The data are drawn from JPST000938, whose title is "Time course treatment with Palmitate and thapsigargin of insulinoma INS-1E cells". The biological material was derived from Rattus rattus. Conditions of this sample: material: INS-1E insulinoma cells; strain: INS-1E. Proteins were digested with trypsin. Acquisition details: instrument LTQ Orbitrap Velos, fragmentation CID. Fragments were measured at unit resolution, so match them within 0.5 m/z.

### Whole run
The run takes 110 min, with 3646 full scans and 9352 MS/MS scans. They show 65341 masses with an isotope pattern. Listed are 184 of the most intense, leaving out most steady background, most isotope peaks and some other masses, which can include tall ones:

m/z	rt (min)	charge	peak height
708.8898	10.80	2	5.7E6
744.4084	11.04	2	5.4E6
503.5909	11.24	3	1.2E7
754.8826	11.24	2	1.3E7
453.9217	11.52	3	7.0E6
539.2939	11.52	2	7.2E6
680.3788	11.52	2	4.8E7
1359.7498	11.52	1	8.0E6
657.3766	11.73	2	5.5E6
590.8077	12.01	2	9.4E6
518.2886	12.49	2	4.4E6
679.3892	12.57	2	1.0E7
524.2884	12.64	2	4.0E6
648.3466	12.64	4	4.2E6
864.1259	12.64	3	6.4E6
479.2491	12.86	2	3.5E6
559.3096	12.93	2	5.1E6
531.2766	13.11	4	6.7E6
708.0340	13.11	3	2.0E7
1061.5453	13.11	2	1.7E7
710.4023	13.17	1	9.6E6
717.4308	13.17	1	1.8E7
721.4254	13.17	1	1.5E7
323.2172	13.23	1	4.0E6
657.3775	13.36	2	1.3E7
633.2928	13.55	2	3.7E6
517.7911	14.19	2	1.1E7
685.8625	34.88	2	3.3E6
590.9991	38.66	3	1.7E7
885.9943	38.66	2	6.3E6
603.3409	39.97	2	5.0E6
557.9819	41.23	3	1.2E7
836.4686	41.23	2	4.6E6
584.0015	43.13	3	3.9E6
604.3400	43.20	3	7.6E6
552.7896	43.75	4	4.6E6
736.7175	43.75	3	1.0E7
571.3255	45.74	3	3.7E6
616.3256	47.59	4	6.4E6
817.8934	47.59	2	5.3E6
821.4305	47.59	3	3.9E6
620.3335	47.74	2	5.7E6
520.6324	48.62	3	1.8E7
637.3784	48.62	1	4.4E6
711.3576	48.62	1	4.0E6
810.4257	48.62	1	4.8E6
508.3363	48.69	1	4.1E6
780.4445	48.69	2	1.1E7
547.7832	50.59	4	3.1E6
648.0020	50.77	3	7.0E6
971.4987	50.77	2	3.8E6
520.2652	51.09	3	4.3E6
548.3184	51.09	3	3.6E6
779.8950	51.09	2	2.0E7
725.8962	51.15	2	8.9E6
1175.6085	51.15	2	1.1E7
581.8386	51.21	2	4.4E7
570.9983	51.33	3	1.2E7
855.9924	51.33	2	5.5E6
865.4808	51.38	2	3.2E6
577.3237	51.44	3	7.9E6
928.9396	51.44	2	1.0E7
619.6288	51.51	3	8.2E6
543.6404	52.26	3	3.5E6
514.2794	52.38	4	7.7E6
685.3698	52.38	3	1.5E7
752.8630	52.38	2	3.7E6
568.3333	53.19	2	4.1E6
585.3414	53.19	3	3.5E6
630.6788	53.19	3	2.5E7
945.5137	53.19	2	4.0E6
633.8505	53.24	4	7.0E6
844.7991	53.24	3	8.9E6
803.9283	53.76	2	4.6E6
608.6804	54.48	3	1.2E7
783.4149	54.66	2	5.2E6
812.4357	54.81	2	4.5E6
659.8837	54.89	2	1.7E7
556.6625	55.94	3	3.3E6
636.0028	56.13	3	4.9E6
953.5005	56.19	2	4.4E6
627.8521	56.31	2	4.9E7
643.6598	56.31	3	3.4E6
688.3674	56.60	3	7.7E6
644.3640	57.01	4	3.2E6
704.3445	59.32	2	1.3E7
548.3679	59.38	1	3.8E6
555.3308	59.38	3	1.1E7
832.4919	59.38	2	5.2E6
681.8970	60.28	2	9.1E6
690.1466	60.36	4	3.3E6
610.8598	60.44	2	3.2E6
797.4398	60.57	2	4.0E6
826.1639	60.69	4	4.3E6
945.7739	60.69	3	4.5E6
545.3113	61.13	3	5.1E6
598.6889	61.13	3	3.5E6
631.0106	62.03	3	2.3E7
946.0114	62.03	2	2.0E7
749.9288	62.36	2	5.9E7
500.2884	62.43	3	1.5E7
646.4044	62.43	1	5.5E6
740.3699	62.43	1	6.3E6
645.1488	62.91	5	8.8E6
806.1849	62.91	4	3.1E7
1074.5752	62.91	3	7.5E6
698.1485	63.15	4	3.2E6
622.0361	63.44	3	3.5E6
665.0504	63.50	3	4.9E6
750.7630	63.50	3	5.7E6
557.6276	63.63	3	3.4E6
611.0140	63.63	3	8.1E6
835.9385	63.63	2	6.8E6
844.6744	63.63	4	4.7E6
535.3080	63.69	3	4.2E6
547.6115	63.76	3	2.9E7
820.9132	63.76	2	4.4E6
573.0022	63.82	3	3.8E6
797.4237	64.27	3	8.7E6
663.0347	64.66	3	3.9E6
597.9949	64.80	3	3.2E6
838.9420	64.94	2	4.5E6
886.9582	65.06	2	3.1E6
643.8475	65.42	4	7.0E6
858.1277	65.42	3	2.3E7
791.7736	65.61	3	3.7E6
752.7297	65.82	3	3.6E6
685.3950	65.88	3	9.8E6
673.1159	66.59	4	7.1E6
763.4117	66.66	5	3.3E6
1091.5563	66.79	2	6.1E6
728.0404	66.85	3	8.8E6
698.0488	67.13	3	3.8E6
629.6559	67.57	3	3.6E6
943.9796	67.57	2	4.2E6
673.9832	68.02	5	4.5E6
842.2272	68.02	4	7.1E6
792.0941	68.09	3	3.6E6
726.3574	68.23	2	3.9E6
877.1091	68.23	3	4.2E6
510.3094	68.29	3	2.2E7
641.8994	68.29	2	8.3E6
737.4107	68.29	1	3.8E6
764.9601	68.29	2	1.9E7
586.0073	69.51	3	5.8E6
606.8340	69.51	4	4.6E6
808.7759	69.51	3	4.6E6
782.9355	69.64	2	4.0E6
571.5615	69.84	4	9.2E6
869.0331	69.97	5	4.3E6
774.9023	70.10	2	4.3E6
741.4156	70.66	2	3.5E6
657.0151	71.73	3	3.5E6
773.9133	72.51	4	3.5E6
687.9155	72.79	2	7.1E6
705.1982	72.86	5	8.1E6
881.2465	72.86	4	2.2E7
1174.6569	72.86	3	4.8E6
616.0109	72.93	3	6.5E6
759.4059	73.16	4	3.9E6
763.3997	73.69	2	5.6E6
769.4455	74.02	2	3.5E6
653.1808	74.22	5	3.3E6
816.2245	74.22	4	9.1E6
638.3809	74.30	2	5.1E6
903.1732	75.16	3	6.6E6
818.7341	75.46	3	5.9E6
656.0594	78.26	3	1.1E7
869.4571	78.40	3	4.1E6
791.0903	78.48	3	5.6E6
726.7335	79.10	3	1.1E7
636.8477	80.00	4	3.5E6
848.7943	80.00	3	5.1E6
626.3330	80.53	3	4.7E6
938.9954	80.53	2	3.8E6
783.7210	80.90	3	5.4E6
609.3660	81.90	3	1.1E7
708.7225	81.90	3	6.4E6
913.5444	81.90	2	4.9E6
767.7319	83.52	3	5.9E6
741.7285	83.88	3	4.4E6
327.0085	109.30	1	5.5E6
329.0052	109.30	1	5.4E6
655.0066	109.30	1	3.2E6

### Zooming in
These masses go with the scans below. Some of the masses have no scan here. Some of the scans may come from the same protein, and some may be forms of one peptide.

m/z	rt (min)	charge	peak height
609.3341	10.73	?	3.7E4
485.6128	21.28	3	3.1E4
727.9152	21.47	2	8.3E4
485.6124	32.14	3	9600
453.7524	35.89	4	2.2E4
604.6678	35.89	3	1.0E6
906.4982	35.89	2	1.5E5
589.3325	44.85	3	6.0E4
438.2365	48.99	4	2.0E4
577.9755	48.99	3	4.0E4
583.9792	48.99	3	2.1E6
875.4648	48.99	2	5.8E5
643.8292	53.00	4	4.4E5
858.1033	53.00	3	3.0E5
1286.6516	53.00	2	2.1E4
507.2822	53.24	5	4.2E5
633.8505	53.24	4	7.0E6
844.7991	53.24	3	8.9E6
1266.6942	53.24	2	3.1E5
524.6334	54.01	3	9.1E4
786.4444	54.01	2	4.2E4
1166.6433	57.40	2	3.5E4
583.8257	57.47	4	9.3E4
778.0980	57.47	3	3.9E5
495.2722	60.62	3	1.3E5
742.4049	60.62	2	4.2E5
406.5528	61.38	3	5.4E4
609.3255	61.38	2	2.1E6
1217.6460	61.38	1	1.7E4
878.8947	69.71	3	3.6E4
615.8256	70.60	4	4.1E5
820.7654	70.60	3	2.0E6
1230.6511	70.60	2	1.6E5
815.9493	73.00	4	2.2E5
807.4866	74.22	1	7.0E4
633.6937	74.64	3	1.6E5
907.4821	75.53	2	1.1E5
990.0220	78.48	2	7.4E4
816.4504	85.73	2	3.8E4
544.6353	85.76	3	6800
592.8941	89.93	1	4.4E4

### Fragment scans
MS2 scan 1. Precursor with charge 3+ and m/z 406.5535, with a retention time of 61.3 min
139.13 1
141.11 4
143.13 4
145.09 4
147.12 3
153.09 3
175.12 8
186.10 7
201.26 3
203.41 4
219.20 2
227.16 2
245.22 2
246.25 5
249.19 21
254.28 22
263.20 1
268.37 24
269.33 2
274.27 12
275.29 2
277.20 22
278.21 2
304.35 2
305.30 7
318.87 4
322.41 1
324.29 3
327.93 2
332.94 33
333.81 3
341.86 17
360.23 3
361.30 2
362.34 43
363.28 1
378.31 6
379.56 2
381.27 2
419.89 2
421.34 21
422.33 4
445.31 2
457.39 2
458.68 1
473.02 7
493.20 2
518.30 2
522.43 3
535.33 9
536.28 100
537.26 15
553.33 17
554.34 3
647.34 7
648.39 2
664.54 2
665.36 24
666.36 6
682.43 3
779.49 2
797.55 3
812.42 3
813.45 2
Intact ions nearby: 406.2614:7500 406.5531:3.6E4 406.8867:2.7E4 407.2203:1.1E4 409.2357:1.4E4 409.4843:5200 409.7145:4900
Assigned peaks: 175.12 (y1), 274.27 (y2), 421.34 (y3), 536.28 (y4), 665.36 (y5), 332.94 (y5++), 812.42 (y6), 553.33 (b2), 277.20 (b2++), 682.43 (b3), 341.86 (b3++), 797.55 (b4), 522.43 (b6++), 647.34 (y5-H2O), 535.33 (b2-H2O), 378.31 (a1), 268.37 (y4++ or b2-H2O++), 422.33 (y3 13C), 537.26 (y4 13C), 554.34 (b2 13C), 648.39 (y5-H2O 13C), 666.36 (y5 13C), 813.45 (y6 13C)
Proposed peptide: (+304.21)-TFEDFVR
Confidence in the match: 0.99
Source protein: Acetyl-CoA carboxylase 1 (Acaca, P11497, Rattus norvegicus)

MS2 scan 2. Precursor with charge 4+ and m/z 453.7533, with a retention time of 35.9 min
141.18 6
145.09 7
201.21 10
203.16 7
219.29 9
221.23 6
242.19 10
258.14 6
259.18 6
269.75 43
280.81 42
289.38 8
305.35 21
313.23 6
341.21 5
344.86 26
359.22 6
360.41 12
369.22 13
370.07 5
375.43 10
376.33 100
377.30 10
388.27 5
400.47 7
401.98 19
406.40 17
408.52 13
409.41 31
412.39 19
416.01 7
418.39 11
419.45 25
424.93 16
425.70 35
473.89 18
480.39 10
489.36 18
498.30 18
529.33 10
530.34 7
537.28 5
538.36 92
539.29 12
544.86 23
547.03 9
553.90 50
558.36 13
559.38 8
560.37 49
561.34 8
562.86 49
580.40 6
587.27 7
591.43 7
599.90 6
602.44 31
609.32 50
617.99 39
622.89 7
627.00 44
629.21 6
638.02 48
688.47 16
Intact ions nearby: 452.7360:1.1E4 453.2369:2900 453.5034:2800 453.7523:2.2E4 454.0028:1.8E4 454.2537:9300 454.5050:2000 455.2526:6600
Assigned peaks: 538.36 (y2), 269.75 (y2++), 609.32 (y3), 305.35 (y3++), 369.22 (y4++), 498.30 (y6++), 562.86 (y7++), 627.00 (y8++), 376.33 (b1), 560.37 (b3), 688.47 (b4), 409.41 (b5++), 473.89 (b6++), 602.44 (b8++), 638.02 (b9++), 591.43 (y3-H2O), 529.33 (b7-H2O++), 377.30 (b1 13C), 539.29 (y2 13C), 561.34 (b3 13C)
Proposed peptide: (+304.21)-AALQEEEQASK(+304.21)
Confidence in the match: 0.99
Source protein: Kinesin-like protein KIF2A (Kif2a, Q9WV63, Rattus norvegicus)

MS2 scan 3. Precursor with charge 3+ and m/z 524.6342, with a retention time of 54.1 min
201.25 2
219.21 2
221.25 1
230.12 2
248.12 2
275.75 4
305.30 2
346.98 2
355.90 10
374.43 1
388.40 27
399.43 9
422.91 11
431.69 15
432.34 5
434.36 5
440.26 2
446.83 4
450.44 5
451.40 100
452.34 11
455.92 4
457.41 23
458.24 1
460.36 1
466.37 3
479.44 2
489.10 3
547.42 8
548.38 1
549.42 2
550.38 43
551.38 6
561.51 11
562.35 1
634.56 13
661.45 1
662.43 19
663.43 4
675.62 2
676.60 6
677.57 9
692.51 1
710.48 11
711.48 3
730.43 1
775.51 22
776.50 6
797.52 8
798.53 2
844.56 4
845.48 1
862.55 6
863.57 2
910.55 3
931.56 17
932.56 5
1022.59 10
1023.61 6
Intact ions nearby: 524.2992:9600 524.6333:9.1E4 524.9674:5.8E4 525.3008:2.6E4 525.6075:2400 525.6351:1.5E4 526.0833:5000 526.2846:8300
Assigned peaks: 451.40 (y1), 550.38 (y2), 275.75 (y2++), 710.48 (y3), 355.90 (y3++), 797.52 (y4), 399.43 (y4++), 910.55 (y5), 455.92 (y5++), 547.42 (b2), 662.43 (b3), 775.51 (b4), 388.40 (b4++), 862.55 (b5), 431.69 (b5++), 1022.59 (b6), 561.51 (b7++), 446.83 (y5-H2O++), 844.56 (b5-H2O), 422.91 (b5-H2O++), 634.56 (a3), 452.34 (y1 13C), 548.38 (b2 13C), 551.38 (y2 13C), 663.43 (b3 13C), 711.48 (y3 13C), 776.50 (b4 13C), 798.53 (y4 13C), 845.48 (b5-H2O 13C), 863.57 (b5 13C), 1023.61 (b6 13C)
Proposed peptide: (+304.21)-EIDISC(+57.02)VK(+304.21)
Confidence in the match: 0.99
Source protein: receptor protein-tyrosine kinase (Ephb2, F1MAJ0, Rattus norvegicus)

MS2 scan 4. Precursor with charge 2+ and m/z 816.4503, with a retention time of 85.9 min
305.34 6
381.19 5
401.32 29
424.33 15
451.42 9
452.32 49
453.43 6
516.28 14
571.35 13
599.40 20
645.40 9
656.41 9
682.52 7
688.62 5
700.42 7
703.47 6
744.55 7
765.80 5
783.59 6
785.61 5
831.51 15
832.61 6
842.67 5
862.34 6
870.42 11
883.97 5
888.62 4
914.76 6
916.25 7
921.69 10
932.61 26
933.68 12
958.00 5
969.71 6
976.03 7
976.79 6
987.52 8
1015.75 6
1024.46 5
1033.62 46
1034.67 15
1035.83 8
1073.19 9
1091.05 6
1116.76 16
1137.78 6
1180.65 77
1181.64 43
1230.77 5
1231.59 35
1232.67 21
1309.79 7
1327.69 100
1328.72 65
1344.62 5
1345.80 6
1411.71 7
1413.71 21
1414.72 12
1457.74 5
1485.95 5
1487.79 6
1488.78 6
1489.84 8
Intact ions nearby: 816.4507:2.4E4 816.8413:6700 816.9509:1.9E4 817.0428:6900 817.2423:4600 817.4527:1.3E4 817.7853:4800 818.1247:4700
Assigned peaks: 401.32 (y3), 516.28 (y4), 645.40 (y5), 744.55 (y6), 831.51 (y7), 932.61 (y8), 1033.62 (y9), 1180.65 (y10), 452.32 (b1), 599.40 (b2), 700.42 (b3), 888.62 (b5), 987.52 (b6), 1116.76 (b7), 1231.59 (b8), 1344.62 (b9), 1457.74 (b10), 682.52 (b3-H2O), 783.59 (b4-H2O), 870.42 (b5-H2O), 969.71 (b6-H2O), 424.33 (a1), 571.35 (a2), 453.43 (b1 13C), 832.61 (y7 13C), 933.68 (y8 13C), 1034.67 (y9 13C), 1181.64 (y10 13C), 1232.67 (b8 13C)
Proposed peptide: (+304.21)-FFTTSVEDLLR
Confidence in the match: 0.99
Source protein: Nesprin-2 (Syne2, A0A8I5ZNW6, Rattus norvegicus)

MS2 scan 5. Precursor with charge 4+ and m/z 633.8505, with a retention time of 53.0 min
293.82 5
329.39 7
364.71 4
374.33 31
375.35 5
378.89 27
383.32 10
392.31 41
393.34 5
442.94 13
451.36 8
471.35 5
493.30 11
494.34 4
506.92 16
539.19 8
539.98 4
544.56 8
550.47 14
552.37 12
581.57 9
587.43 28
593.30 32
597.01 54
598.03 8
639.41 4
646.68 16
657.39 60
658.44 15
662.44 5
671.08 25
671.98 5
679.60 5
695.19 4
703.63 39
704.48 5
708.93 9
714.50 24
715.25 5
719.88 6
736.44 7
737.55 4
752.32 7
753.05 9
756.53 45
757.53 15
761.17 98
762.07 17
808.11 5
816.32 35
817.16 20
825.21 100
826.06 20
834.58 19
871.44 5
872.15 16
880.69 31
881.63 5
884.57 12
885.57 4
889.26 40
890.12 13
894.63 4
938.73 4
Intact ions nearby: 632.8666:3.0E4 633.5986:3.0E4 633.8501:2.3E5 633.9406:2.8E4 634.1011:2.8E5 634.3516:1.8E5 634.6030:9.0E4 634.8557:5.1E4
Assigned peaks: 451.36 (y1), 597.01 (y7++), 646.68 (y8++), 703.63 (y9++), 761.17 (y10++), 825.21 (y11++), 550.47 (y11+++), 889.26 (y12++), 593.30 (y12+++), 938.73 (y13++), 392.31 (b1), 657.39 (b4), 756.53 (b5), 884.57 (b6), 671.08 (b10++), 471.35 (b2-H2O), 639.41 (b4-H2O), 393.34 (b1 13C), 658.44 (b4 13C), 757.53 (b5 13C), 885.57 (b6 13C)
Proposed peptide: (+304.21)-SPPAVQQDNVDEDLIRK(+304.21)
Confidence in the match: 0.99
Source protein: Ubiquitin-like modifier-activating enzyme 1 (Uba1, Q5U300, Rattus norvegicus)

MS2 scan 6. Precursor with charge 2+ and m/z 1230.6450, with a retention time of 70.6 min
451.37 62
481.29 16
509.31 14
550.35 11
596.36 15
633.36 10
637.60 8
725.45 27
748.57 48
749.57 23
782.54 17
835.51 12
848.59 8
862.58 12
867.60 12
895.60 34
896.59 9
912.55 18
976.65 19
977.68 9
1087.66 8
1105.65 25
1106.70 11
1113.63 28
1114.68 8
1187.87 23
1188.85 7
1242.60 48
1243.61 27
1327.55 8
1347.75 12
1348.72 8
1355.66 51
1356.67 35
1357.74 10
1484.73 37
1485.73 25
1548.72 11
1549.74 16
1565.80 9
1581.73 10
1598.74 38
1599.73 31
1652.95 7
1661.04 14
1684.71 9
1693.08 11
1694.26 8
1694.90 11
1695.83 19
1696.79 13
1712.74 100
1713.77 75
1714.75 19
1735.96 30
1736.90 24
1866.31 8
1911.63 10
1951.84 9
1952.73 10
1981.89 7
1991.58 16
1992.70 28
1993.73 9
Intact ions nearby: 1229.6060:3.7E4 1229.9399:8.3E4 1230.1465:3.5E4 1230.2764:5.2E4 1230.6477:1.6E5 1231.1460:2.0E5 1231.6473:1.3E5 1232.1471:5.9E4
Assigned peaks: 451.37 (y1), 550.35 (y2), 748.57 (y4), 862.58 (y5), 976.65 (y6), 1105.65 (y7), 1347.75 (y9), 1565.80 (y10), 1735.96 (y12), 509.31 (b2), 596.36 (b3), 725.45 (b4), 782.54 (b5), 895.60 (b6), 1113.63 (b7), 1242.60 (b8), 1355.66 (b9), 1484.73 (b10), 1598.74 (b11), 1712.74 (b12), 633.36 (y3-H2O), 1087.66 (y7-H2O), 1581.73 (b11-NH3), 1694.90 (b12-H2O), 1695.83 (b12-NH3), 481.29 (a2), 867.60 (a6), 1981.89 (a15), 749.57 (y4 13C), 896.59 (b6 13C), 977.68 (y6 13C), 1106.70 (y7 13C), 1114.68 (b7 13C), 1243.61 (b8 13C), 1348.72 (y9 13C), 1356.67 (b9 13C), 1485.73 (b10 13C), 1599.73 (b11 13C), 1696.79 (b12-NH3 13C), 1713.77 (b12 13C), 1736.90 (y12 13C)
Proposed peptide: (+304.21)-GFSEGLW(+31.99)EIENNPTVK(+304.21)
Confidence in the match: 0.90
Source protein: Hepatoma-derived growth factor (Hdgf, Q8VHK7, Rattus norvegicus)

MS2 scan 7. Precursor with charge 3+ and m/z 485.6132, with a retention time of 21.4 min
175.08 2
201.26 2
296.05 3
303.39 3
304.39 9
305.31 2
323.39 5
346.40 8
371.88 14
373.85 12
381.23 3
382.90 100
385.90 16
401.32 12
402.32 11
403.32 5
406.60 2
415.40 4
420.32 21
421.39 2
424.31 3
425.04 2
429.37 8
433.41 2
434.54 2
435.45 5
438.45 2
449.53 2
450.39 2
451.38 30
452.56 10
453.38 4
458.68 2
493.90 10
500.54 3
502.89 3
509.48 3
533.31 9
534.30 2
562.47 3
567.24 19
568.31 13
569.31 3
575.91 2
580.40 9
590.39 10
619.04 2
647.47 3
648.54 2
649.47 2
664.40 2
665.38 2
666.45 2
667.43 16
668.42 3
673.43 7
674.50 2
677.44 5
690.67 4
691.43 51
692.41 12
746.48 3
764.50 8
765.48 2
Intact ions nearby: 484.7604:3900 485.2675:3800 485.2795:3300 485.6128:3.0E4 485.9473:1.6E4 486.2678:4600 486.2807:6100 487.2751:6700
Assigned peaks: 451.38 (y1), 580.40 (y2), 667.43 (y3), 764.50 (y4), 382.90 (y4++), 420.32 (b1), 533.31 (b2), 590.39 (b3), 691.43 (b4), 649.47 (y3-H2O), 373.85 (y4-H2O++), 673.43 (b4-H2O), 385.90 (b5-H2O++), 493.90 (b7-H2O++), 421.39 (b1 13C), 452.56 (y1 13C), 534.30 (b2 13C), 668.42 (y3 13C), 674.50 (b4-H2O 13C), 692.41 (b4 13C), 765.48 (y4 13C)
Proposed peptide: (+304.21)-DIGTPSEK(+304.21)
Confidence in the match: 0.50
Competing matches: (+304.21)-DLGTPSEK(+304.21) (prob. 0.50)
Leucine and isoleucine cannot be told apart here.
Source protein: Cyclin-dependent kinase 11B (Cdk11b, P46892, Rattus norvegicus)

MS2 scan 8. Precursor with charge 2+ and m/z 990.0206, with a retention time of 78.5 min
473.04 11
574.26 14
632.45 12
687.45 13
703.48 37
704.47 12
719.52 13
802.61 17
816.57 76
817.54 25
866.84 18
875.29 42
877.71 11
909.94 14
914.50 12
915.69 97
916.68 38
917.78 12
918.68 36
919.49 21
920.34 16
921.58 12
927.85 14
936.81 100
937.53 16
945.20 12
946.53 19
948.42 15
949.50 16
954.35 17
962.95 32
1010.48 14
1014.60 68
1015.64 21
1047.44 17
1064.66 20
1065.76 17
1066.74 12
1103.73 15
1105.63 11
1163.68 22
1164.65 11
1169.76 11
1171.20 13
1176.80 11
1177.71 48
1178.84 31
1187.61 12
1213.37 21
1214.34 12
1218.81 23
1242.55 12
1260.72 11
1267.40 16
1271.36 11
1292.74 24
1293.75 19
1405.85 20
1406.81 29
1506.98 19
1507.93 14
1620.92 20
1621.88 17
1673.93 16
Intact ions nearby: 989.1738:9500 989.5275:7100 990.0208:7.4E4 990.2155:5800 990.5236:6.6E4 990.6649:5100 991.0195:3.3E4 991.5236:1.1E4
Assigned peaks: no ion series assigned
Proposed peptide: unidentified

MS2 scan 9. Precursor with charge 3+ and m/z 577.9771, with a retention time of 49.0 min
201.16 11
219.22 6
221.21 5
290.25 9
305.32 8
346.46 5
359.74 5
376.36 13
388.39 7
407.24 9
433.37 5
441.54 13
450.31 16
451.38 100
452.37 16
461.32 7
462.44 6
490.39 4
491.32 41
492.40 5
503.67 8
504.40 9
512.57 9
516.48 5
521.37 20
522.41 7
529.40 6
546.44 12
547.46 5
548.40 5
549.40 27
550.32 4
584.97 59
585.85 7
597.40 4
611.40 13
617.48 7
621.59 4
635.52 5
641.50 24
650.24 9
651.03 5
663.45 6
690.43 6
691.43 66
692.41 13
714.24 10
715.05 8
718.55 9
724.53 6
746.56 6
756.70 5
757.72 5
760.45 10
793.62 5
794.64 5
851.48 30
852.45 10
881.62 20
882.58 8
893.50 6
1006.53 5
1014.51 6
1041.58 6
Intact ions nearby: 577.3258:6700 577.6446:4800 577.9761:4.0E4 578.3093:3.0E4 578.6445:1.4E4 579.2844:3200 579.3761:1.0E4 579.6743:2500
Assigned peaks: 451.38 (y1), 635.52 (y3), 718.55 (y4), 881.62 (y5), 441.54 (y5++), 1041.58 (y6), 521.37 (y6++), 621.59 (y8++), 376.36 (b1), 491.32 (b2), 691.43 (b4), 851.48 (b5), 1014.51 (b6), 549.40 (b7++), 584.97 (b8++), 641.50 (b9++), 433.37 (y1-H2O), 546.44 (y2-H2O), 617.48 (y3-H2O), 512.57 (y6-H2O++), 663.45 (a4), 452.37 (y1 13C), 492.40 (b2 13C), 692.41 (b4 13C), 852.45 (b5 13C), 882.58 (y5 13C)
Proposed peptide: (+304.21)-ADAEC(+57.02)YT(-18.01)ALK(+304.21)
Confidence in the match: 0.90
Source protein: Erlin-2 (Erlin2, B5DEH2, Rattus norvegicus)

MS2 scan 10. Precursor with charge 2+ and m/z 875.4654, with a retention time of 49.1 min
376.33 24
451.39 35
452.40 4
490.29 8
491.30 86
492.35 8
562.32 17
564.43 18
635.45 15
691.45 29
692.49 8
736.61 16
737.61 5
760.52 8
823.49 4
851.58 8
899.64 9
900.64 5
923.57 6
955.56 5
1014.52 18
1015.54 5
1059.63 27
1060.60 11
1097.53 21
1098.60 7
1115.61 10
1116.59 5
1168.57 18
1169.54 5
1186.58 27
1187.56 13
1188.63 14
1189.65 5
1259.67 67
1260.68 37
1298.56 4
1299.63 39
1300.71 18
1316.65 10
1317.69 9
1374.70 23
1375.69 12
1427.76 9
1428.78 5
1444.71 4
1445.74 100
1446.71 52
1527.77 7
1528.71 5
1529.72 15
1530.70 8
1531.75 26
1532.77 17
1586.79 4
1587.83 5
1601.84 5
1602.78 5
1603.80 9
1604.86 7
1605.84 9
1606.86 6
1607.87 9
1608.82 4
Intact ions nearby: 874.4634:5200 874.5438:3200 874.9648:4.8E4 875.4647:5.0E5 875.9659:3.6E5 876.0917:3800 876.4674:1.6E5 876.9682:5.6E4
Against scan 9, this peptide measures about 18.01 Da heavier. The peaks in common include that scan's b1, b2, b4, b5, b6, y1 and y3. Shifted by that mass: that scan's y4 to 736.61, y5 to 899.64, y6 to 1059.63.
Assigned peaks: 451.39 (y1), 564.43 (y2), 635.45 (y3), 736.61 (y4), 899.64 (y5), 1059.63 (y6), 1188.63 (y7), 1259.67 (y8), 1374.70 (y9), 376.33 (b1), 491.30 (b2), 562.32 (b3), 691.45 (b4), 851.58 (b5), 1014.52 (b6), 1115.61 (b7), 1186.58 (b8), 1299.63 (b9), 1097.53 (b7-H2O), 1168.57 (b8-H2O), 823.49 (a5), 452.40 (y1 13C), 492.35 (b2 13C), 692.49 (b4 13C), 737.61 (y4 13C), 900.64 (y5 13C), 1015.54 (b6 13C), 1060.60 (y6 13C), 1098.60 (b7-H2O 13C), 1116.59 (b7 13C), 1187.56 (b8 13C), 1189.65 (y7 13C), 1260.68 (y8 13C), 1300.71 (b9 13C), 1375.69 (y9 13C)
Proposed peptide: (+304.21)-ADAEC(+57.02)YTALK(+304.21)
Confidence in the match: 0.99
Source protein: Erlin-2 (Erlin2, B5DEH2, Rattus norvegicus)

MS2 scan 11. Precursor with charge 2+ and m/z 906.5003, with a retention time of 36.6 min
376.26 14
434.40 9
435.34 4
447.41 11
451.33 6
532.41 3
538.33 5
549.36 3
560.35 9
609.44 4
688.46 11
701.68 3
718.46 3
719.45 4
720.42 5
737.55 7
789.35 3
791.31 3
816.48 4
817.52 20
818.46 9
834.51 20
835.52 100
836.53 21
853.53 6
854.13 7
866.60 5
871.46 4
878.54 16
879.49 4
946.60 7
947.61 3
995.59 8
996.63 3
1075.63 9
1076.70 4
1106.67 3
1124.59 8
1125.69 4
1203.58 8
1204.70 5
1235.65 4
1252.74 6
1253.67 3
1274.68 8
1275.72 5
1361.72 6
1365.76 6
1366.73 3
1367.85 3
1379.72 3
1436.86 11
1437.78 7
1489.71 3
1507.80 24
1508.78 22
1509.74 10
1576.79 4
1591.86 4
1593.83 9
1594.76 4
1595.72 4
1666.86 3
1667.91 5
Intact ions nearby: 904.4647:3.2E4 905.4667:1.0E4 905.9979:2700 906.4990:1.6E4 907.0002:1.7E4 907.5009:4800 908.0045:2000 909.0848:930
The same neutral mass as scan 2, at another charge. The peaks in common include scan 2's b1, b3, b4, y2 and y3.
Assigned peaks: 451.33 (y1), 538.33 (y2), 609.44 (y3), 737.55 (y4), 866.60 (y5), 995.59 (y6), 1124.59 (y7), 1252.74 (y8), 1365.76 (y9), 1436.86 (y10), 376.26 (b1), 447.41 (b2), 560.35 (b3), 688.46 (b4), 817.52 (b5), 946.60 (b6), 1075.63 (b7), 1203.58 (b8), 1274.68 (b9), 1361.72 (b10), 719.45 (y4-H2O), 720.42 (y4-NH3), 1106.67 (y7-H2O), 1235.65 (y8-NH3), 532.41 (a3), 818.46 (b5 13C), 947.61 (b6 13C), 996.63 (y6 13C), 1076.70 (b7 13C), 1125.69 (y7 13C), 1204.70 (b8 13C), 1253.67 (y8 13C), 1275.72 (b9 13C), 1366.73 (y9 13C), 1437.78 (y10 13C)
Proposed peptide: (+304.21)-AALQEEEQASK(+304.21)
Confidence in the match: 0.99
Source protein: Kinesin-like protein KIF2A (Kif2a, Q9WV63, Rattus norvegicus)

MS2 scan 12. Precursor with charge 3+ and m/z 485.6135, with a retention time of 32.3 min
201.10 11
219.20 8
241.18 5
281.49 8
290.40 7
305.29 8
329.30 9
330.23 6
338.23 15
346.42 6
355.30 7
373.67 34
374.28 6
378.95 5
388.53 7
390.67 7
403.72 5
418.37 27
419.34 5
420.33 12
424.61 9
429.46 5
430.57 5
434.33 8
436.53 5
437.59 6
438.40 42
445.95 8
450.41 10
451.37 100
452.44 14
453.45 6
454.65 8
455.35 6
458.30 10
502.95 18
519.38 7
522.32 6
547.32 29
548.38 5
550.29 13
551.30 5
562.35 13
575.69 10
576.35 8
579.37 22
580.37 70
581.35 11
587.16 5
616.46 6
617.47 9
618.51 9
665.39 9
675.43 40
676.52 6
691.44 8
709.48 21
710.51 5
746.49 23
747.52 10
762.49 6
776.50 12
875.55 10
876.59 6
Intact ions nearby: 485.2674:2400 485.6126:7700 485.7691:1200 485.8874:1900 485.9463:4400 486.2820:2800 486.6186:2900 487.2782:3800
Assigned peaks: 451.37 (y1), 580.37 (y2), 709.48 (y3), 355.30 (y3++), 454.65 (y5++), 418.37 (b1), 547.32 (b2), 675.43 (b3), 746.49 (b4), 373.67 (b4++), 875.55 (b5), 438.40 (b5++), 502.95 (b6++), 434.33 (y1-NH3), 562.35 (y2-H2O), 691.44 (y3-H2O), 762.49 (y4-H2O), 419.34 (b1 13C), 452.44 (y1 13C), 548.38 (b2 13C), 581.35 (y2 13C), 676.52 (b3 13C), 710.51 (y3 13C), 747.52 (b4 13C), 876.59 (b5 13C)
Proposed peptide: (+304.21)-LEQAEEK(+304.21)
Confidence in the match: 0.99
Source protein: Golgin B1 (Golgb1, G3V6A8, Rattus norvegicus)

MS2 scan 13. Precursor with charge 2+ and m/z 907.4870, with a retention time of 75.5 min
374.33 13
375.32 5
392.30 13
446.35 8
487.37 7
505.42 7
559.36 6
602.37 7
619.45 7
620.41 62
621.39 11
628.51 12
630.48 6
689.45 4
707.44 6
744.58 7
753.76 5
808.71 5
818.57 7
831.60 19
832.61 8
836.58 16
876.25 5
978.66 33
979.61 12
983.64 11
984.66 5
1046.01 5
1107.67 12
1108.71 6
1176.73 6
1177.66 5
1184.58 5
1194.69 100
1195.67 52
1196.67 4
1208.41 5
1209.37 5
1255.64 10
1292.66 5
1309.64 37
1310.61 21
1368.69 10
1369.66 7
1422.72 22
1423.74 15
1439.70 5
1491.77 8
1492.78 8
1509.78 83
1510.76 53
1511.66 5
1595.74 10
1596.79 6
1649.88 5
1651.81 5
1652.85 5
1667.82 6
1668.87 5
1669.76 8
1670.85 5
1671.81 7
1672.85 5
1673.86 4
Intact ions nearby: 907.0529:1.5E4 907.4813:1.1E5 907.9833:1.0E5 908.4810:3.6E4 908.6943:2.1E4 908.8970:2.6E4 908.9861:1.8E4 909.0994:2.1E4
Assigned peaks: 375.32 (y3), 446.35 (y4), 559.36 (y5), 630.48 (y6), 744.58 (y7), 831.60 (y8), 978.66 (y9), 1107.67 (y10), 1194.69 (y11), 1309.64 (y12), 1422.72 (y13), 392.30 (b1), 505.42 (b2), 620.41 (b3), 707.44 (b4), 836.58 (b5), 983.64 (b6), 1184.58 (b8), 1255.64 (b9), 1368.69 (b10), 1439.70 (b11), 1176.73 (y11-H2O), 1292.66 (y12-NH3), 487.37 (b2-H2O), 602.37 (b3-H2O), 689.45 (b4-H2O), 818.57 (b5-H2O), 1509.78 (b12-NH3), 621.39 (b3 13C), 832.61 (y8 13C), 979.61 (y9 13C), 984.66 (b6 13C), 1108.71 (y10 13C), 1195.67 (y11 13C), 1310.61 (y12 13C), 1369.66 (b10 13C), 1423.74 (y13 13C), 1510.76 (b12-NH3 13C)
Proposed peptide: (+304.21)-SIDSEFSNAIASIR
Confidence in the match: 0.90
Source protein: Delta and Notch-like epidermal growth factor-related receptor (Dner, A0A1W2Q656, Rattus norvegicus)

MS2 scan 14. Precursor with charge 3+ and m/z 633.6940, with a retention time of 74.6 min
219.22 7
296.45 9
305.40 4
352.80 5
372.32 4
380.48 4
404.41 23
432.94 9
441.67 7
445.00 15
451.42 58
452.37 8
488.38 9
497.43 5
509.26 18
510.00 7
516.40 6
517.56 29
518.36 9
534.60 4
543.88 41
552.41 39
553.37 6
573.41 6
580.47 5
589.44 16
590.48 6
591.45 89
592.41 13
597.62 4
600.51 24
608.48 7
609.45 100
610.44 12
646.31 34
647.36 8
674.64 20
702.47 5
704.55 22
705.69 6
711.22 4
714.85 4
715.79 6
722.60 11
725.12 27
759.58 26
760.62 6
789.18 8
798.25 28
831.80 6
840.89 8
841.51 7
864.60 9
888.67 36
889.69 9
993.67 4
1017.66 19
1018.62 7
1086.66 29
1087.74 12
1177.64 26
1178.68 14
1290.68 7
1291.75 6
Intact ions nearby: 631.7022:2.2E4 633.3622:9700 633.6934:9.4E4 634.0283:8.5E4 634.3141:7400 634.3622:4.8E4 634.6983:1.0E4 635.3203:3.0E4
Assigned peaks: 451.42 (y1), 552.41 (y2), 609.45 (y3), 305.40 (y3++), 722.60 (y4), 404.41 (b1), 517.56 (b2), 759.58 (b4), 888.67 (b5), 445.00 (b5++), 1017.66 (b6), 509.26 (b6++), 1177.64 (b7), 589.44 (b7++), 1290.68 (b8), 646.31 (b8++), 674.64 (b9++), 725.12 (b10++), 591.45 (y3-H2O), 704.55 (y4-H2O), 864.60 (y5-H2O), 432.94 (y5-H2O++), 993.67 (y6-H2O), 497.43 (y6-H2O++), 580.47 (b7-H2O++), 452.37 (y1 13C), 518.36 (b2 13C), 553.37 (y2 13C), 610.44 (y3 13C), 705.69 (y4-H2O 13C), 760.62 (b4 13C), 889.69 (b5 13C), 1018.62 (b6 13C), 1178.68 (b7 13C), 1291.75 (b8 13C)
Proposed peptide: (+304.21)-VLELEEC(+57.02)LGTK(+304.21)
Confidence in the match: 0.99
Source protein: Kinesin-like protein KIFC1 (Kifc1, Q5XI63, Rattus norvegicus)

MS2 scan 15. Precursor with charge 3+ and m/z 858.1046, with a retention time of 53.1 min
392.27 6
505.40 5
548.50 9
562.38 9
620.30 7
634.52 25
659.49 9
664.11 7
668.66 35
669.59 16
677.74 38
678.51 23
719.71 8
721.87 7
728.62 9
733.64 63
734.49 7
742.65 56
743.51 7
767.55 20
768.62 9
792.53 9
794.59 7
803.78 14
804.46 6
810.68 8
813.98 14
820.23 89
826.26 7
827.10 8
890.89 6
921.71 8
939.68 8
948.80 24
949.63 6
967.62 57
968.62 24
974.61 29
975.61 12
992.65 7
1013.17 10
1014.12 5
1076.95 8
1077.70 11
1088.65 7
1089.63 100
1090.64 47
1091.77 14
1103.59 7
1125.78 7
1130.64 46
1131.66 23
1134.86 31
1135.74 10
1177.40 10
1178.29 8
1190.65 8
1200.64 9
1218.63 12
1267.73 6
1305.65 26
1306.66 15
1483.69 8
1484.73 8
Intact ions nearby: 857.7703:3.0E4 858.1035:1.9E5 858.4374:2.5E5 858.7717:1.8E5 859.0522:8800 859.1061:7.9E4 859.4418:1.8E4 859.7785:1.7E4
Assigned peaks: 548.50 (y2), 792.53 (y4), 921.71 (y5), 992.65 (y6), 1089.63 (y7), 1218.63 (y8), 1305.65 (y9), 721.87 (y10++), 803.78 (y11++), 392.27 (b1), 505.40 (b2), 767.55 (b4), 967.62 (b6), 1130.64 (b7), 1267.73 (b8), 634.52 (b8++), 677.74 (b9++), 1483.69 (b10), 742.65 (b10++), 890.89 (b13++), 948.80 (b14++), 1013.17 (b15++), 820.23 (b16+++), 659.49 (y3-H2O), 974.61 (y6-H2O), 1200.64 (y8-H2O), 794.59 (y11-H2O++), 733.64 (b10-H2O++), 768.62 (b4 13C), 968.62 (b6 13C), 975.61 (y6-H2O 13C), 1090.64 (y7 13C), 1131.66 (b7 13C), 1306.66 (y9 13C), 1484.73 (b10 13C)
Proposed peptide: (+304.21)-SLYVAEYHSEPAEDEK(+304.21)P
Confidence in the match: 0.99
Source protein: Probable ATP-dependent RNA helicase DDX6 (Ddx6, D3ZD73, Rattus norvegicus)

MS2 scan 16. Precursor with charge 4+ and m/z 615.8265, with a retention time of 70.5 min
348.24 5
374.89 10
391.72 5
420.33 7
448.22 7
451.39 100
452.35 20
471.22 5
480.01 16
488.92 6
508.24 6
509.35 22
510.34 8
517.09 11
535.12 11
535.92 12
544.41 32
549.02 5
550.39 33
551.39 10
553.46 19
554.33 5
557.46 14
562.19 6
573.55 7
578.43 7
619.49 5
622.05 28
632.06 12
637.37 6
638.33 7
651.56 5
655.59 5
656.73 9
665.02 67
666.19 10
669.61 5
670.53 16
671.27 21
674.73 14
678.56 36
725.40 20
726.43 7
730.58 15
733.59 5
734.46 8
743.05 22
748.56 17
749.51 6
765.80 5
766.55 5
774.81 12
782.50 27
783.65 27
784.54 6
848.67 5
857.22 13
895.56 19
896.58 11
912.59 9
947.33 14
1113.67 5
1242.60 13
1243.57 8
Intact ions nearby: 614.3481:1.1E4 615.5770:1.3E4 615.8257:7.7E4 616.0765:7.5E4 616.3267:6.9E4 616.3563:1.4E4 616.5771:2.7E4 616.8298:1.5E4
Same neutral mass as scan 6, at another charge and at about the same time. The peaks in common include that scan's b4, b5, b6, b7, b8, y1, y2 and y4.
Assigned peaks: 451.39 (y1), 550.39 (y2), 651.56 (y3), 748.56 (y4), 374.89 (y4++), 488.92 (y6++), 553.46 (y7++), 674.73 (y9++), 509.35 (b2), 725.40 (b4), 782.50 (b5), 895.56 (b6), 1113.67 (b7), 557.46 (b7++), 1242.60 (b8), 622.05 (b8++), 678.56 (b9++), 743.05 (b10++), 857.22 (b12++), 730.58 (y4-H2O), 578.43 (b3-H2O), 452.35 (y1 13C), 510.34 (b2 13C), 551.39 (y2 13C), 726.43 (b4 13C), 749.51 (y4 13C), 896.58 (b6 13C), 1243.57 (b8 13C)
Proposed peptide: (+304.21)-GFSEGLW(+31.99)EIENNPTVK(+304.21)
Confidence in the match: 0.90
Source protein: Hepatoma-derived growth factor (Hdgf, Q8VHK7, Rattus norvegicus)

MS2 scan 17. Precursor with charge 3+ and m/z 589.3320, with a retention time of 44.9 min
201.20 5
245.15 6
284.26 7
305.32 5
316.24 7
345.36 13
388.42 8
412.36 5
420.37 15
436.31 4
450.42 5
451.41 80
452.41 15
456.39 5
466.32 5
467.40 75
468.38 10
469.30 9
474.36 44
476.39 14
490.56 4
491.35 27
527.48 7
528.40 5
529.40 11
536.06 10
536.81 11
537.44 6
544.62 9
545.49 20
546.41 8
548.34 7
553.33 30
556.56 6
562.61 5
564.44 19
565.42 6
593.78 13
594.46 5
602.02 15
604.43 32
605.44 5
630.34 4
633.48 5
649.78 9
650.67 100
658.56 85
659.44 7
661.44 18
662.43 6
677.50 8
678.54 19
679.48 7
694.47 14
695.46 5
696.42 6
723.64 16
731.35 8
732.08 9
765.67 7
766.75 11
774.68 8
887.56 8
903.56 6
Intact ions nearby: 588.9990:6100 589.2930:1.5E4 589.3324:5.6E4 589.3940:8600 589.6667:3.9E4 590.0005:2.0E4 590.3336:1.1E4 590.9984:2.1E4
Assigned peaks: 451.41 (y1), 564.44 (y2), 678.54 (y3), 553.33 (y7++), 420.37 (b1), 491.35 (b2), 604.43 (b3), 661.44 (b4), 903.56 (b6), 602.02 (b9++), 658.56 (b10++), 536.06 (b8-H2O++), 633.48 (a4), 565.42 (y2 13C), 605.44 (b3 13C), 662.43 (b4 13C), 679.48 (y3 13C)
Proposed peptide: (+304.21)-DALGP(+15.99)EGQNIK(+304.21)
Confidence in the match: 0.70
Source protein: Pyruvate kinase PKLR (Pklr, P12928, Rattus norvegicus), if the peptide is right

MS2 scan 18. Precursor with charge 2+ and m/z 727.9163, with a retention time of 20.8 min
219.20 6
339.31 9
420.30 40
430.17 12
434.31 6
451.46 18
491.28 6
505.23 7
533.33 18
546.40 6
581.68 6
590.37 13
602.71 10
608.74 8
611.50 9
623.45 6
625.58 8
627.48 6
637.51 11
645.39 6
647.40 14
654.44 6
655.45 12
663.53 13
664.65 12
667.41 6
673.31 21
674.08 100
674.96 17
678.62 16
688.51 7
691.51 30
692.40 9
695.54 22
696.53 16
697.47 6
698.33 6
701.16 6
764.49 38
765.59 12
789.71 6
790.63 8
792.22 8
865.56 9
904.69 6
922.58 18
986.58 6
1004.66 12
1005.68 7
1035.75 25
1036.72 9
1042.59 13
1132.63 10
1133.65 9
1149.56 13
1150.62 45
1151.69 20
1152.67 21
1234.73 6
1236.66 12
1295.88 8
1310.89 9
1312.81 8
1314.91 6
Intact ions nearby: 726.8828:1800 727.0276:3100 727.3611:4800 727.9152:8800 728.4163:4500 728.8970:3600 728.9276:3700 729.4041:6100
Assigned peaks: 451.46 (y1), 667.41 (y3), 764.49 (y4), 865.56 (y5), 922.58 (y6), 1035.75 (y7), 420.30 (b1), 533.33 (b2), 590.37 (b3), 691.51 (b4), 1004.66 (b7), 434.31 (y1-NH3), 904.69 (y6-H2O), 986.58 (b7-H2O), 692.40 (b4 13C), 765.59 (y4 13C), 1005.68 (b7 13C), 1036.72 (y7 13C)
Proposed peptide: (+304.21)-DIGTPSEK(+304.21)
Confidence in the match: 0.50
Competing matches: (+304.21)-DLGTPSEK(+304.21) (prob. 0.50)
Leucine and isoleucine cannot be told apart here.
Source protein: Cyclin-dependent kinase 11B (Cdk11b, P46892, Rattus norvegicus)

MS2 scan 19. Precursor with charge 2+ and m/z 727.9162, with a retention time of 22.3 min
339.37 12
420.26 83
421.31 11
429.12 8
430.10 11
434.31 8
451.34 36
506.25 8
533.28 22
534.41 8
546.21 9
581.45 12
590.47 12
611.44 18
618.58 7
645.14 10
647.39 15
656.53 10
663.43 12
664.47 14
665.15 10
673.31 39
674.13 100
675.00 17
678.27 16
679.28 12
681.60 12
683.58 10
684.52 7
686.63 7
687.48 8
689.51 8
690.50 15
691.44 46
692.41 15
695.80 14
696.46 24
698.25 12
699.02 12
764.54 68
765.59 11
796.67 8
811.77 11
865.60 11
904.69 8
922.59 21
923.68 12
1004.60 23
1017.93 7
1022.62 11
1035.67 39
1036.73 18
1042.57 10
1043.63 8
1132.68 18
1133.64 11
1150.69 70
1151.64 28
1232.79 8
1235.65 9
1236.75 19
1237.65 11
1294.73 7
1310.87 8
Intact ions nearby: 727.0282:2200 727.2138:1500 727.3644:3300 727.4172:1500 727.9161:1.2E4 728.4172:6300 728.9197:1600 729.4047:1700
Assigned peaks: 451.34 (y1), 764.54 (y4), 865.60 (y5), 922.59 (y6), 1035.67 (y7), 420.26 (b1), 533.28 (b2), 590.47 (b3), 691.44 (b4), 1004.60 (b7), 434.31 (y1-NH3), 663.43 (a4), 421.31 (b1 13C), 534.41 (b2 13C), 692.41 (b4 13C), 765.59 (y4 13C), 923.68 (y6 13C), 1036.73 (y7 13C)
Proposed peptide: (+304.21)-DIGTPSEK(+304.21)
Confidence in the match: 0.50
Competing matches: (+304.21)-DLGTPSEK(+304.21) (prob. 0.50)
Leucine and isoleucine cannot be told apart here.
Source protein: Cyclin-dependent kinase 11B (Cdk11b, P46892, Rattus norvegicus)

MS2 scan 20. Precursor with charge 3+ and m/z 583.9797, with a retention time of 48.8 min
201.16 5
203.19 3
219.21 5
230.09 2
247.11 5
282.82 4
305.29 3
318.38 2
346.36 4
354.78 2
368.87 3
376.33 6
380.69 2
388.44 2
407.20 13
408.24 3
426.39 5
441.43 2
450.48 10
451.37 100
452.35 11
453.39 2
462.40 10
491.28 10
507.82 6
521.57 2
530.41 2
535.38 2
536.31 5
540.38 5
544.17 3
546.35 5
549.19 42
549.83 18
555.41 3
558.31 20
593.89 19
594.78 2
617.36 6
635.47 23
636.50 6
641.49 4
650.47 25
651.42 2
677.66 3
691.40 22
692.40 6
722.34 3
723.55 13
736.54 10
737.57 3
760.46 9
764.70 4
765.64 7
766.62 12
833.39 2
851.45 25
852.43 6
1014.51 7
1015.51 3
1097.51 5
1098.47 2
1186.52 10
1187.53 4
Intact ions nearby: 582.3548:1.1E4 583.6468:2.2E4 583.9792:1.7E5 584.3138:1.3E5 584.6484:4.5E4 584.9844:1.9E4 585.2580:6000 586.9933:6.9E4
Same neutral mass as scan 10, in a different charge state and at about the same time. Recurring here: that scan's b2, b4, b5, b6, b8, y1, y3 and y4.
Assigned peaks: 451.37 (y1), 282.82 (y2++), 635.47 (y3), 318.38 (y3++), 736.54 (y4), 368.87 (y4++), 450.48 (y5++), 530.41 (y6++), 376.33 (b1), 491.28 (b2), 691.40 (b4), 851.45 (b5), 426.39 (b5++), 1014.51 (b6), 507.82 (b6++), 558.31 (b7++), 1186.52 (b8), 593.89 (b8++), 650.47 (b9++), 833.39 (b5-H2O), 1097.51 (b7-H2O), 549.19 (b7-H2O++), 452.35 (y1 13C), 636.50 (y3 13C), 692.40 (b4 13C), 737.57 (y4 13C), 852.43 (b5 13C), 1015.51 (b6 13C), 1098.47 (b7-H2O 13C), 1187.53 (b8 13C)
Proposed peptide: (+304.21)-ADAEC(+57.02)YTALK(+304.21)
Confidence in the match: 0.99
Source protein: Erlin-2 (Erlin2, B5DEH2, Rattus norvegicus)

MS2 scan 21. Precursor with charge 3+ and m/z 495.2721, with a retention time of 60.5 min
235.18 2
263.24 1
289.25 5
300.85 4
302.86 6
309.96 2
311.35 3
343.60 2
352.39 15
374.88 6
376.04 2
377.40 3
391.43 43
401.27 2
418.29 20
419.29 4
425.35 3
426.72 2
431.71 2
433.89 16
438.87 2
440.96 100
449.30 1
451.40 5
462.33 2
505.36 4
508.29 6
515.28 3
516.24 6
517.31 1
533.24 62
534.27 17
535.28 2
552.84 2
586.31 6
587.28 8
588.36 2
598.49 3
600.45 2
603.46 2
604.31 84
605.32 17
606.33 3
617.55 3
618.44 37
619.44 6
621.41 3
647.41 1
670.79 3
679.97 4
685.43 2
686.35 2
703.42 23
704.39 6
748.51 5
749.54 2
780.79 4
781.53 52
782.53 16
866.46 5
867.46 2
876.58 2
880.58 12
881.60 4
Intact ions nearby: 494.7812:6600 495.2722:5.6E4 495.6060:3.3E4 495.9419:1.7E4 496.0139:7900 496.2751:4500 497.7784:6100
Assigned peaks: 289.25 (y2), 533.24 (y4), 604.31 (y5), 302.86 (y5++), 703.42 (y6), 352.39 (y6++), 866.46 (y7), 433.89 (y7++), 505.36 (b2), 618.44 (b3), 781.53 (b4), 391.43 (b4++), 880.58 (b5), 440.96 (b5++), 598.49 (b8++), 515.28 (y4-H2O), 516.24 (y4-NH3), 586.31 (y5-H2O), 587.28 (y5-NH3), 600.45 (b3-H2O), 418.29 (y3 or b1), 517.31 (y4-NH3 13C), 534.27 (y4 13C), 588.36 (y5-NH3 13C), 605.32 (y5 13C), 619.44 (b3 13C), 704.39 (y6 13C), 782.53 (b4 13C), 867.46 (y7 13C), 881.60 (b5 13C)
Proposed peptide: (+304.21)-LSLYVADENR
Confidence in the match: 0.99
Source protein: HECT-type E3 ubiquitin transferase (Nedd4l, F1LRN8, Rattus norvegicus)

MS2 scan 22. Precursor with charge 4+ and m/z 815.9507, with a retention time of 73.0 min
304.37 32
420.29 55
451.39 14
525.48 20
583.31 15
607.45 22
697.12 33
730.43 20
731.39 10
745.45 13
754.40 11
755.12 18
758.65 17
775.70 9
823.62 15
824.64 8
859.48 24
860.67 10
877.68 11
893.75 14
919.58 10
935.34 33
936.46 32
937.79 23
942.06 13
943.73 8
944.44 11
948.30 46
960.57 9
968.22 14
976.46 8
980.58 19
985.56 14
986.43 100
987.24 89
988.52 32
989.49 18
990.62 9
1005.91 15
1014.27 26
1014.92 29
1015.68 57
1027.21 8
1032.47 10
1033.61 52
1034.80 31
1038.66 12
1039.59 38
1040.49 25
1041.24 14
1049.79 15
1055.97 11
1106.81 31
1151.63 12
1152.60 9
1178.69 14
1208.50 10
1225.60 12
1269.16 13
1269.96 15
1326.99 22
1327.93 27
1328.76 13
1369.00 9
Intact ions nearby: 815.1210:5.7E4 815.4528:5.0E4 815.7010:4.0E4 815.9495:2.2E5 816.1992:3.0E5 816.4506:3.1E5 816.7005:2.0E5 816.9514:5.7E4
Assigned peaks: no ion series assigned
Proposed peptide: no reliable match

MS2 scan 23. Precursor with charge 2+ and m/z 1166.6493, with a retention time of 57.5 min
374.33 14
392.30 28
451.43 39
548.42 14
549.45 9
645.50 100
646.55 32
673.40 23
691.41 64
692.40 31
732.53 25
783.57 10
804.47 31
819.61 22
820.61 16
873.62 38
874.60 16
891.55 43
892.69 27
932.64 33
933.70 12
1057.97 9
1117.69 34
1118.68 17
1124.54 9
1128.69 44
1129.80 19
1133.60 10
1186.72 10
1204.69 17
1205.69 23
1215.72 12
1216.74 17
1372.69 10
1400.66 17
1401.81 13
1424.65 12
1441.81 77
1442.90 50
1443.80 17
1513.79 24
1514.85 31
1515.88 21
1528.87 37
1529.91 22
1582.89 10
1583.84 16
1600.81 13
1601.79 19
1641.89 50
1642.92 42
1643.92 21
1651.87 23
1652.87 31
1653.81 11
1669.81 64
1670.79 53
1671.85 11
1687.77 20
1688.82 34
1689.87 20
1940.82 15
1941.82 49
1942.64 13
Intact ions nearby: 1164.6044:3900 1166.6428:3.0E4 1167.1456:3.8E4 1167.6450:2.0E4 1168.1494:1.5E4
Assigned peaks: 451.43 (y1), 645.50 (y3), 732.53 (y4), 819.61 (y5), 932.64 (y6), 1128.69 (y8), 1215.72 (y9), 1441.81 (y11), 1528.87 (y12), 1641.89 (y13), 392.30 (b1), 691.41 (b4), 804.47 (b5), 891.55 (b6), 1117.69 (b8), 1204.69 (b9), 1400.66 (b11), 1513.79 (b12), 1600.81 (b13), 673.40 (b4-H2O), 1186.72 (b9-H2O), 1582.89 (b13-H2O), 1669.81 (b14-H2O), 548.42 (y2 or a3), 646.55 (y3 13C), 692.40 (b4 13C), 892.69 (b6 13C), 933.70 (y6 13C), 1118.68 (b8 13C), 1129.80 (y8 13C), 1401.81 (b11 13C), 1442.90 (y11 13C), 1529.91 (y12 13C), 1642.92 (y13 13C), 1670.79 (b14-H2O 13C)
Proposed peptide: (+304.21)-SPSDLSPESPVLSSPPK(+304.21)
Confidence in the match: 0.99
Source protein: Stathmin-3 (Stmn3, Q9JHU6, Rattus norvegicus)

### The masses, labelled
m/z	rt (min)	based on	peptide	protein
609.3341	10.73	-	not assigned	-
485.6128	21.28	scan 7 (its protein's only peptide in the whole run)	(+304.21)-DIGTPSEK(+304.21) (I or L uncertain)	Cdk11b (rests on one peptide)
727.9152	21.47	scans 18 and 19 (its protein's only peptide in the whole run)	(+304.21)-DIGTPSEK(+304.21) (I or L uncertain)	Cdk11b (rests on one peptide)
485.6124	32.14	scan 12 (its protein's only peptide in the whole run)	(+304.21)-LEQAEEK(+304.21)	Golgb1 (rests on one peptide)
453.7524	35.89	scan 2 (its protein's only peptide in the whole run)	(+304.21)-AALQEEEQASK(+304.21)	Kif2a (rests on one peptide)
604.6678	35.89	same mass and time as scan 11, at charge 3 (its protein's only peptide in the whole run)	(+304.21)-AALQEEEQASK(+304.21)	Kif2a (rests on one peptide)
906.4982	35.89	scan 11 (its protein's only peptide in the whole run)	(+304.21)-AALQEEEQASK(+304.21)	Kif2a (rests on one peptide)
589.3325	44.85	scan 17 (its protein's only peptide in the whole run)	(+304.21)-DALGP(+15.99)EGQNIK(+304.21) (uncertain)	Pklr, if the peptide is right (rests on one peptide)
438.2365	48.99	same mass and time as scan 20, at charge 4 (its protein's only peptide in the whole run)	(+304.21)-ADAEC(+57.02)YTALK(+304.21)	Erlin2 (rests on one peptide)
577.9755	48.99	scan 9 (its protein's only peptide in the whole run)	(+304.21)-ADAEC(+57.02)YT(-18.01)ALK(+304.21)	Erlin2 (rests on one peptide)
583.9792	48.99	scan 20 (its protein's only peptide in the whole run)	(+304.21)-ADAEC(+57.02)YTALK(+304.21)	Erlin2 (rests on one peptide)
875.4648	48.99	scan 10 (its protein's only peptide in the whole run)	(+304.21)-ADAEC(+57.02)YTALK(+304.21)	Erlin2 (rests on one peptide)
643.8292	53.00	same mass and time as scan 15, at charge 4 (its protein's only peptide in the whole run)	(+304.21)-SLYVAEYHSEPAEDEK(+304.21)P	Ddx6 (rests on one peptide)
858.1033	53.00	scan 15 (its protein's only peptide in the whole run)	(+304.21)-SLYVAEYHSEPAEDEK(+304.21)P	Ddx6 (rests on one peptide)
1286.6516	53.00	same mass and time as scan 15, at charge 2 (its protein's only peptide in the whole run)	(+304.21)-SLYVAEYHSEPAEDEK(+304.21)P	Ddx6 (rests on one peptide)
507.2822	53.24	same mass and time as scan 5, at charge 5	(+304.21)-SPPAVQQDNVDEDLIRK(+304.21)	Uba1
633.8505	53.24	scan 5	(+304.21)-SPPAVQQDNVDEDLIRK(+304.21)	Uba1
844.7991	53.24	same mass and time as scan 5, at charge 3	(+304.21)-SPPAVQQDNVDEDLIRK(+304.21)	Uba1
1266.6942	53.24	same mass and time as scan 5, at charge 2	(+304.21)-SPPAVQQDNVDEDLIRK(+304.21)	Uba1
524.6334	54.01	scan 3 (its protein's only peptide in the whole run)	(+304.21)-EIDISC(+57.02)VK(+304.21)	Ephb2 (rests on one peptide)
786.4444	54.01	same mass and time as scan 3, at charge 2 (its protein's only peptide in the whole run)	(+304.21)-EIDISC(+57.02)VK(+304.21)	Ephb2 (rests on one peptide)
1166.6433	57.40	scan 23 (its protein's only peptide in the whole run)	(+304.21)-SPSDLSPESPVLSSPPK(+304.21)	Stmn3 (rests on one peptide)
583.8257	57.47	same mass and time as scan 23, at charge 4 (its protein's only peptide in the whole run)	(+304.21)-SPSDLSPESPVLSSPPK(+304.21)	Stmn3 (rests on one peptide)
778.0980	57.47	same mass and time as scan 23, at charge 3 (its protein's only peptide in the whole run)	(+304.21)-SPSDLSPESPVLSSPPK(+304.21)	Stmn3 (rests on one peptide)
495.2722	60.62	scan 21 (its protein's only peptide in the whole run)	(+304.21)-LSLYVADENR	Nedd4l (rests on one peptide)
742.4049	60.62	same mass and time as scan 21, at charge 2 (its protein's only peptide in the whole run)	(+304.21)-LSLYVADENR	Nedd4l (rests on one peptide)
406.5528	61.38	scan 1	(+304.21)-TFEDFVR	Acaca
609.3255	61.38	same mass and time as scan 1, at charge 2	(+304.21)-TFEDFVR	Acaca
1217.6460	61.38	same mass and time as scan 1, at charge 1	(+304.21)-TFEDFVR	Acaca
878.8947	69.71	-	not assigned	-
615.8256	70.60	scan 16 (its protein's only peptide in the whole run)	(+304.21)-GFSEGLW(+31.99)EIENNPTVK(+304.21)	Hdgf (rests on one peptide)
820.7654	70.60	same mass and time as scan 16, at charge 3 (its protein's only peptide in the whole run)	(+304.21)-GFSEGLW(+31.99)EIENNPTVK(+304.21)	Hdgf (rests on one peptide)
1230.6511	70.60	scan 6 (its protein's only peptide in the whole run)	(+304.21)-GFSEGLW(+31.99)EIENNPTVK(+304.21)	Hdgf (rests on one peptide)
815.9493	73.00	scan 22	not assigned	-
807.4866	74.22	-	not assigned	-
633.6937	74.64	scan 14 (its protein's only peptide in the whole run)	(+304.21)-VLELEEC(+57.02)LGTK(+304.21)	Kifc1 (rests on one peptide)
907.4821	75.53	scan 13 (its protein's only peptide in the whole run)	(+304.21)-SIDSEFSNAIASIR	Dner (rests on one peptide)
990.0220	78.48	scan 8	not assigned	-
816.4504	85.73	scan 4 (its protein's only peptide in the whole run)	(+304.21)-FFTTSVEDLLR	Syne2 (rests on one peptide)
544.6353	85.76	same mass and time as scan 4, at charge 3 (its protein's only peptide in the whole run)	(+304.21)-FFTTSVEDLLR	Syne2 (rests on one peptide)
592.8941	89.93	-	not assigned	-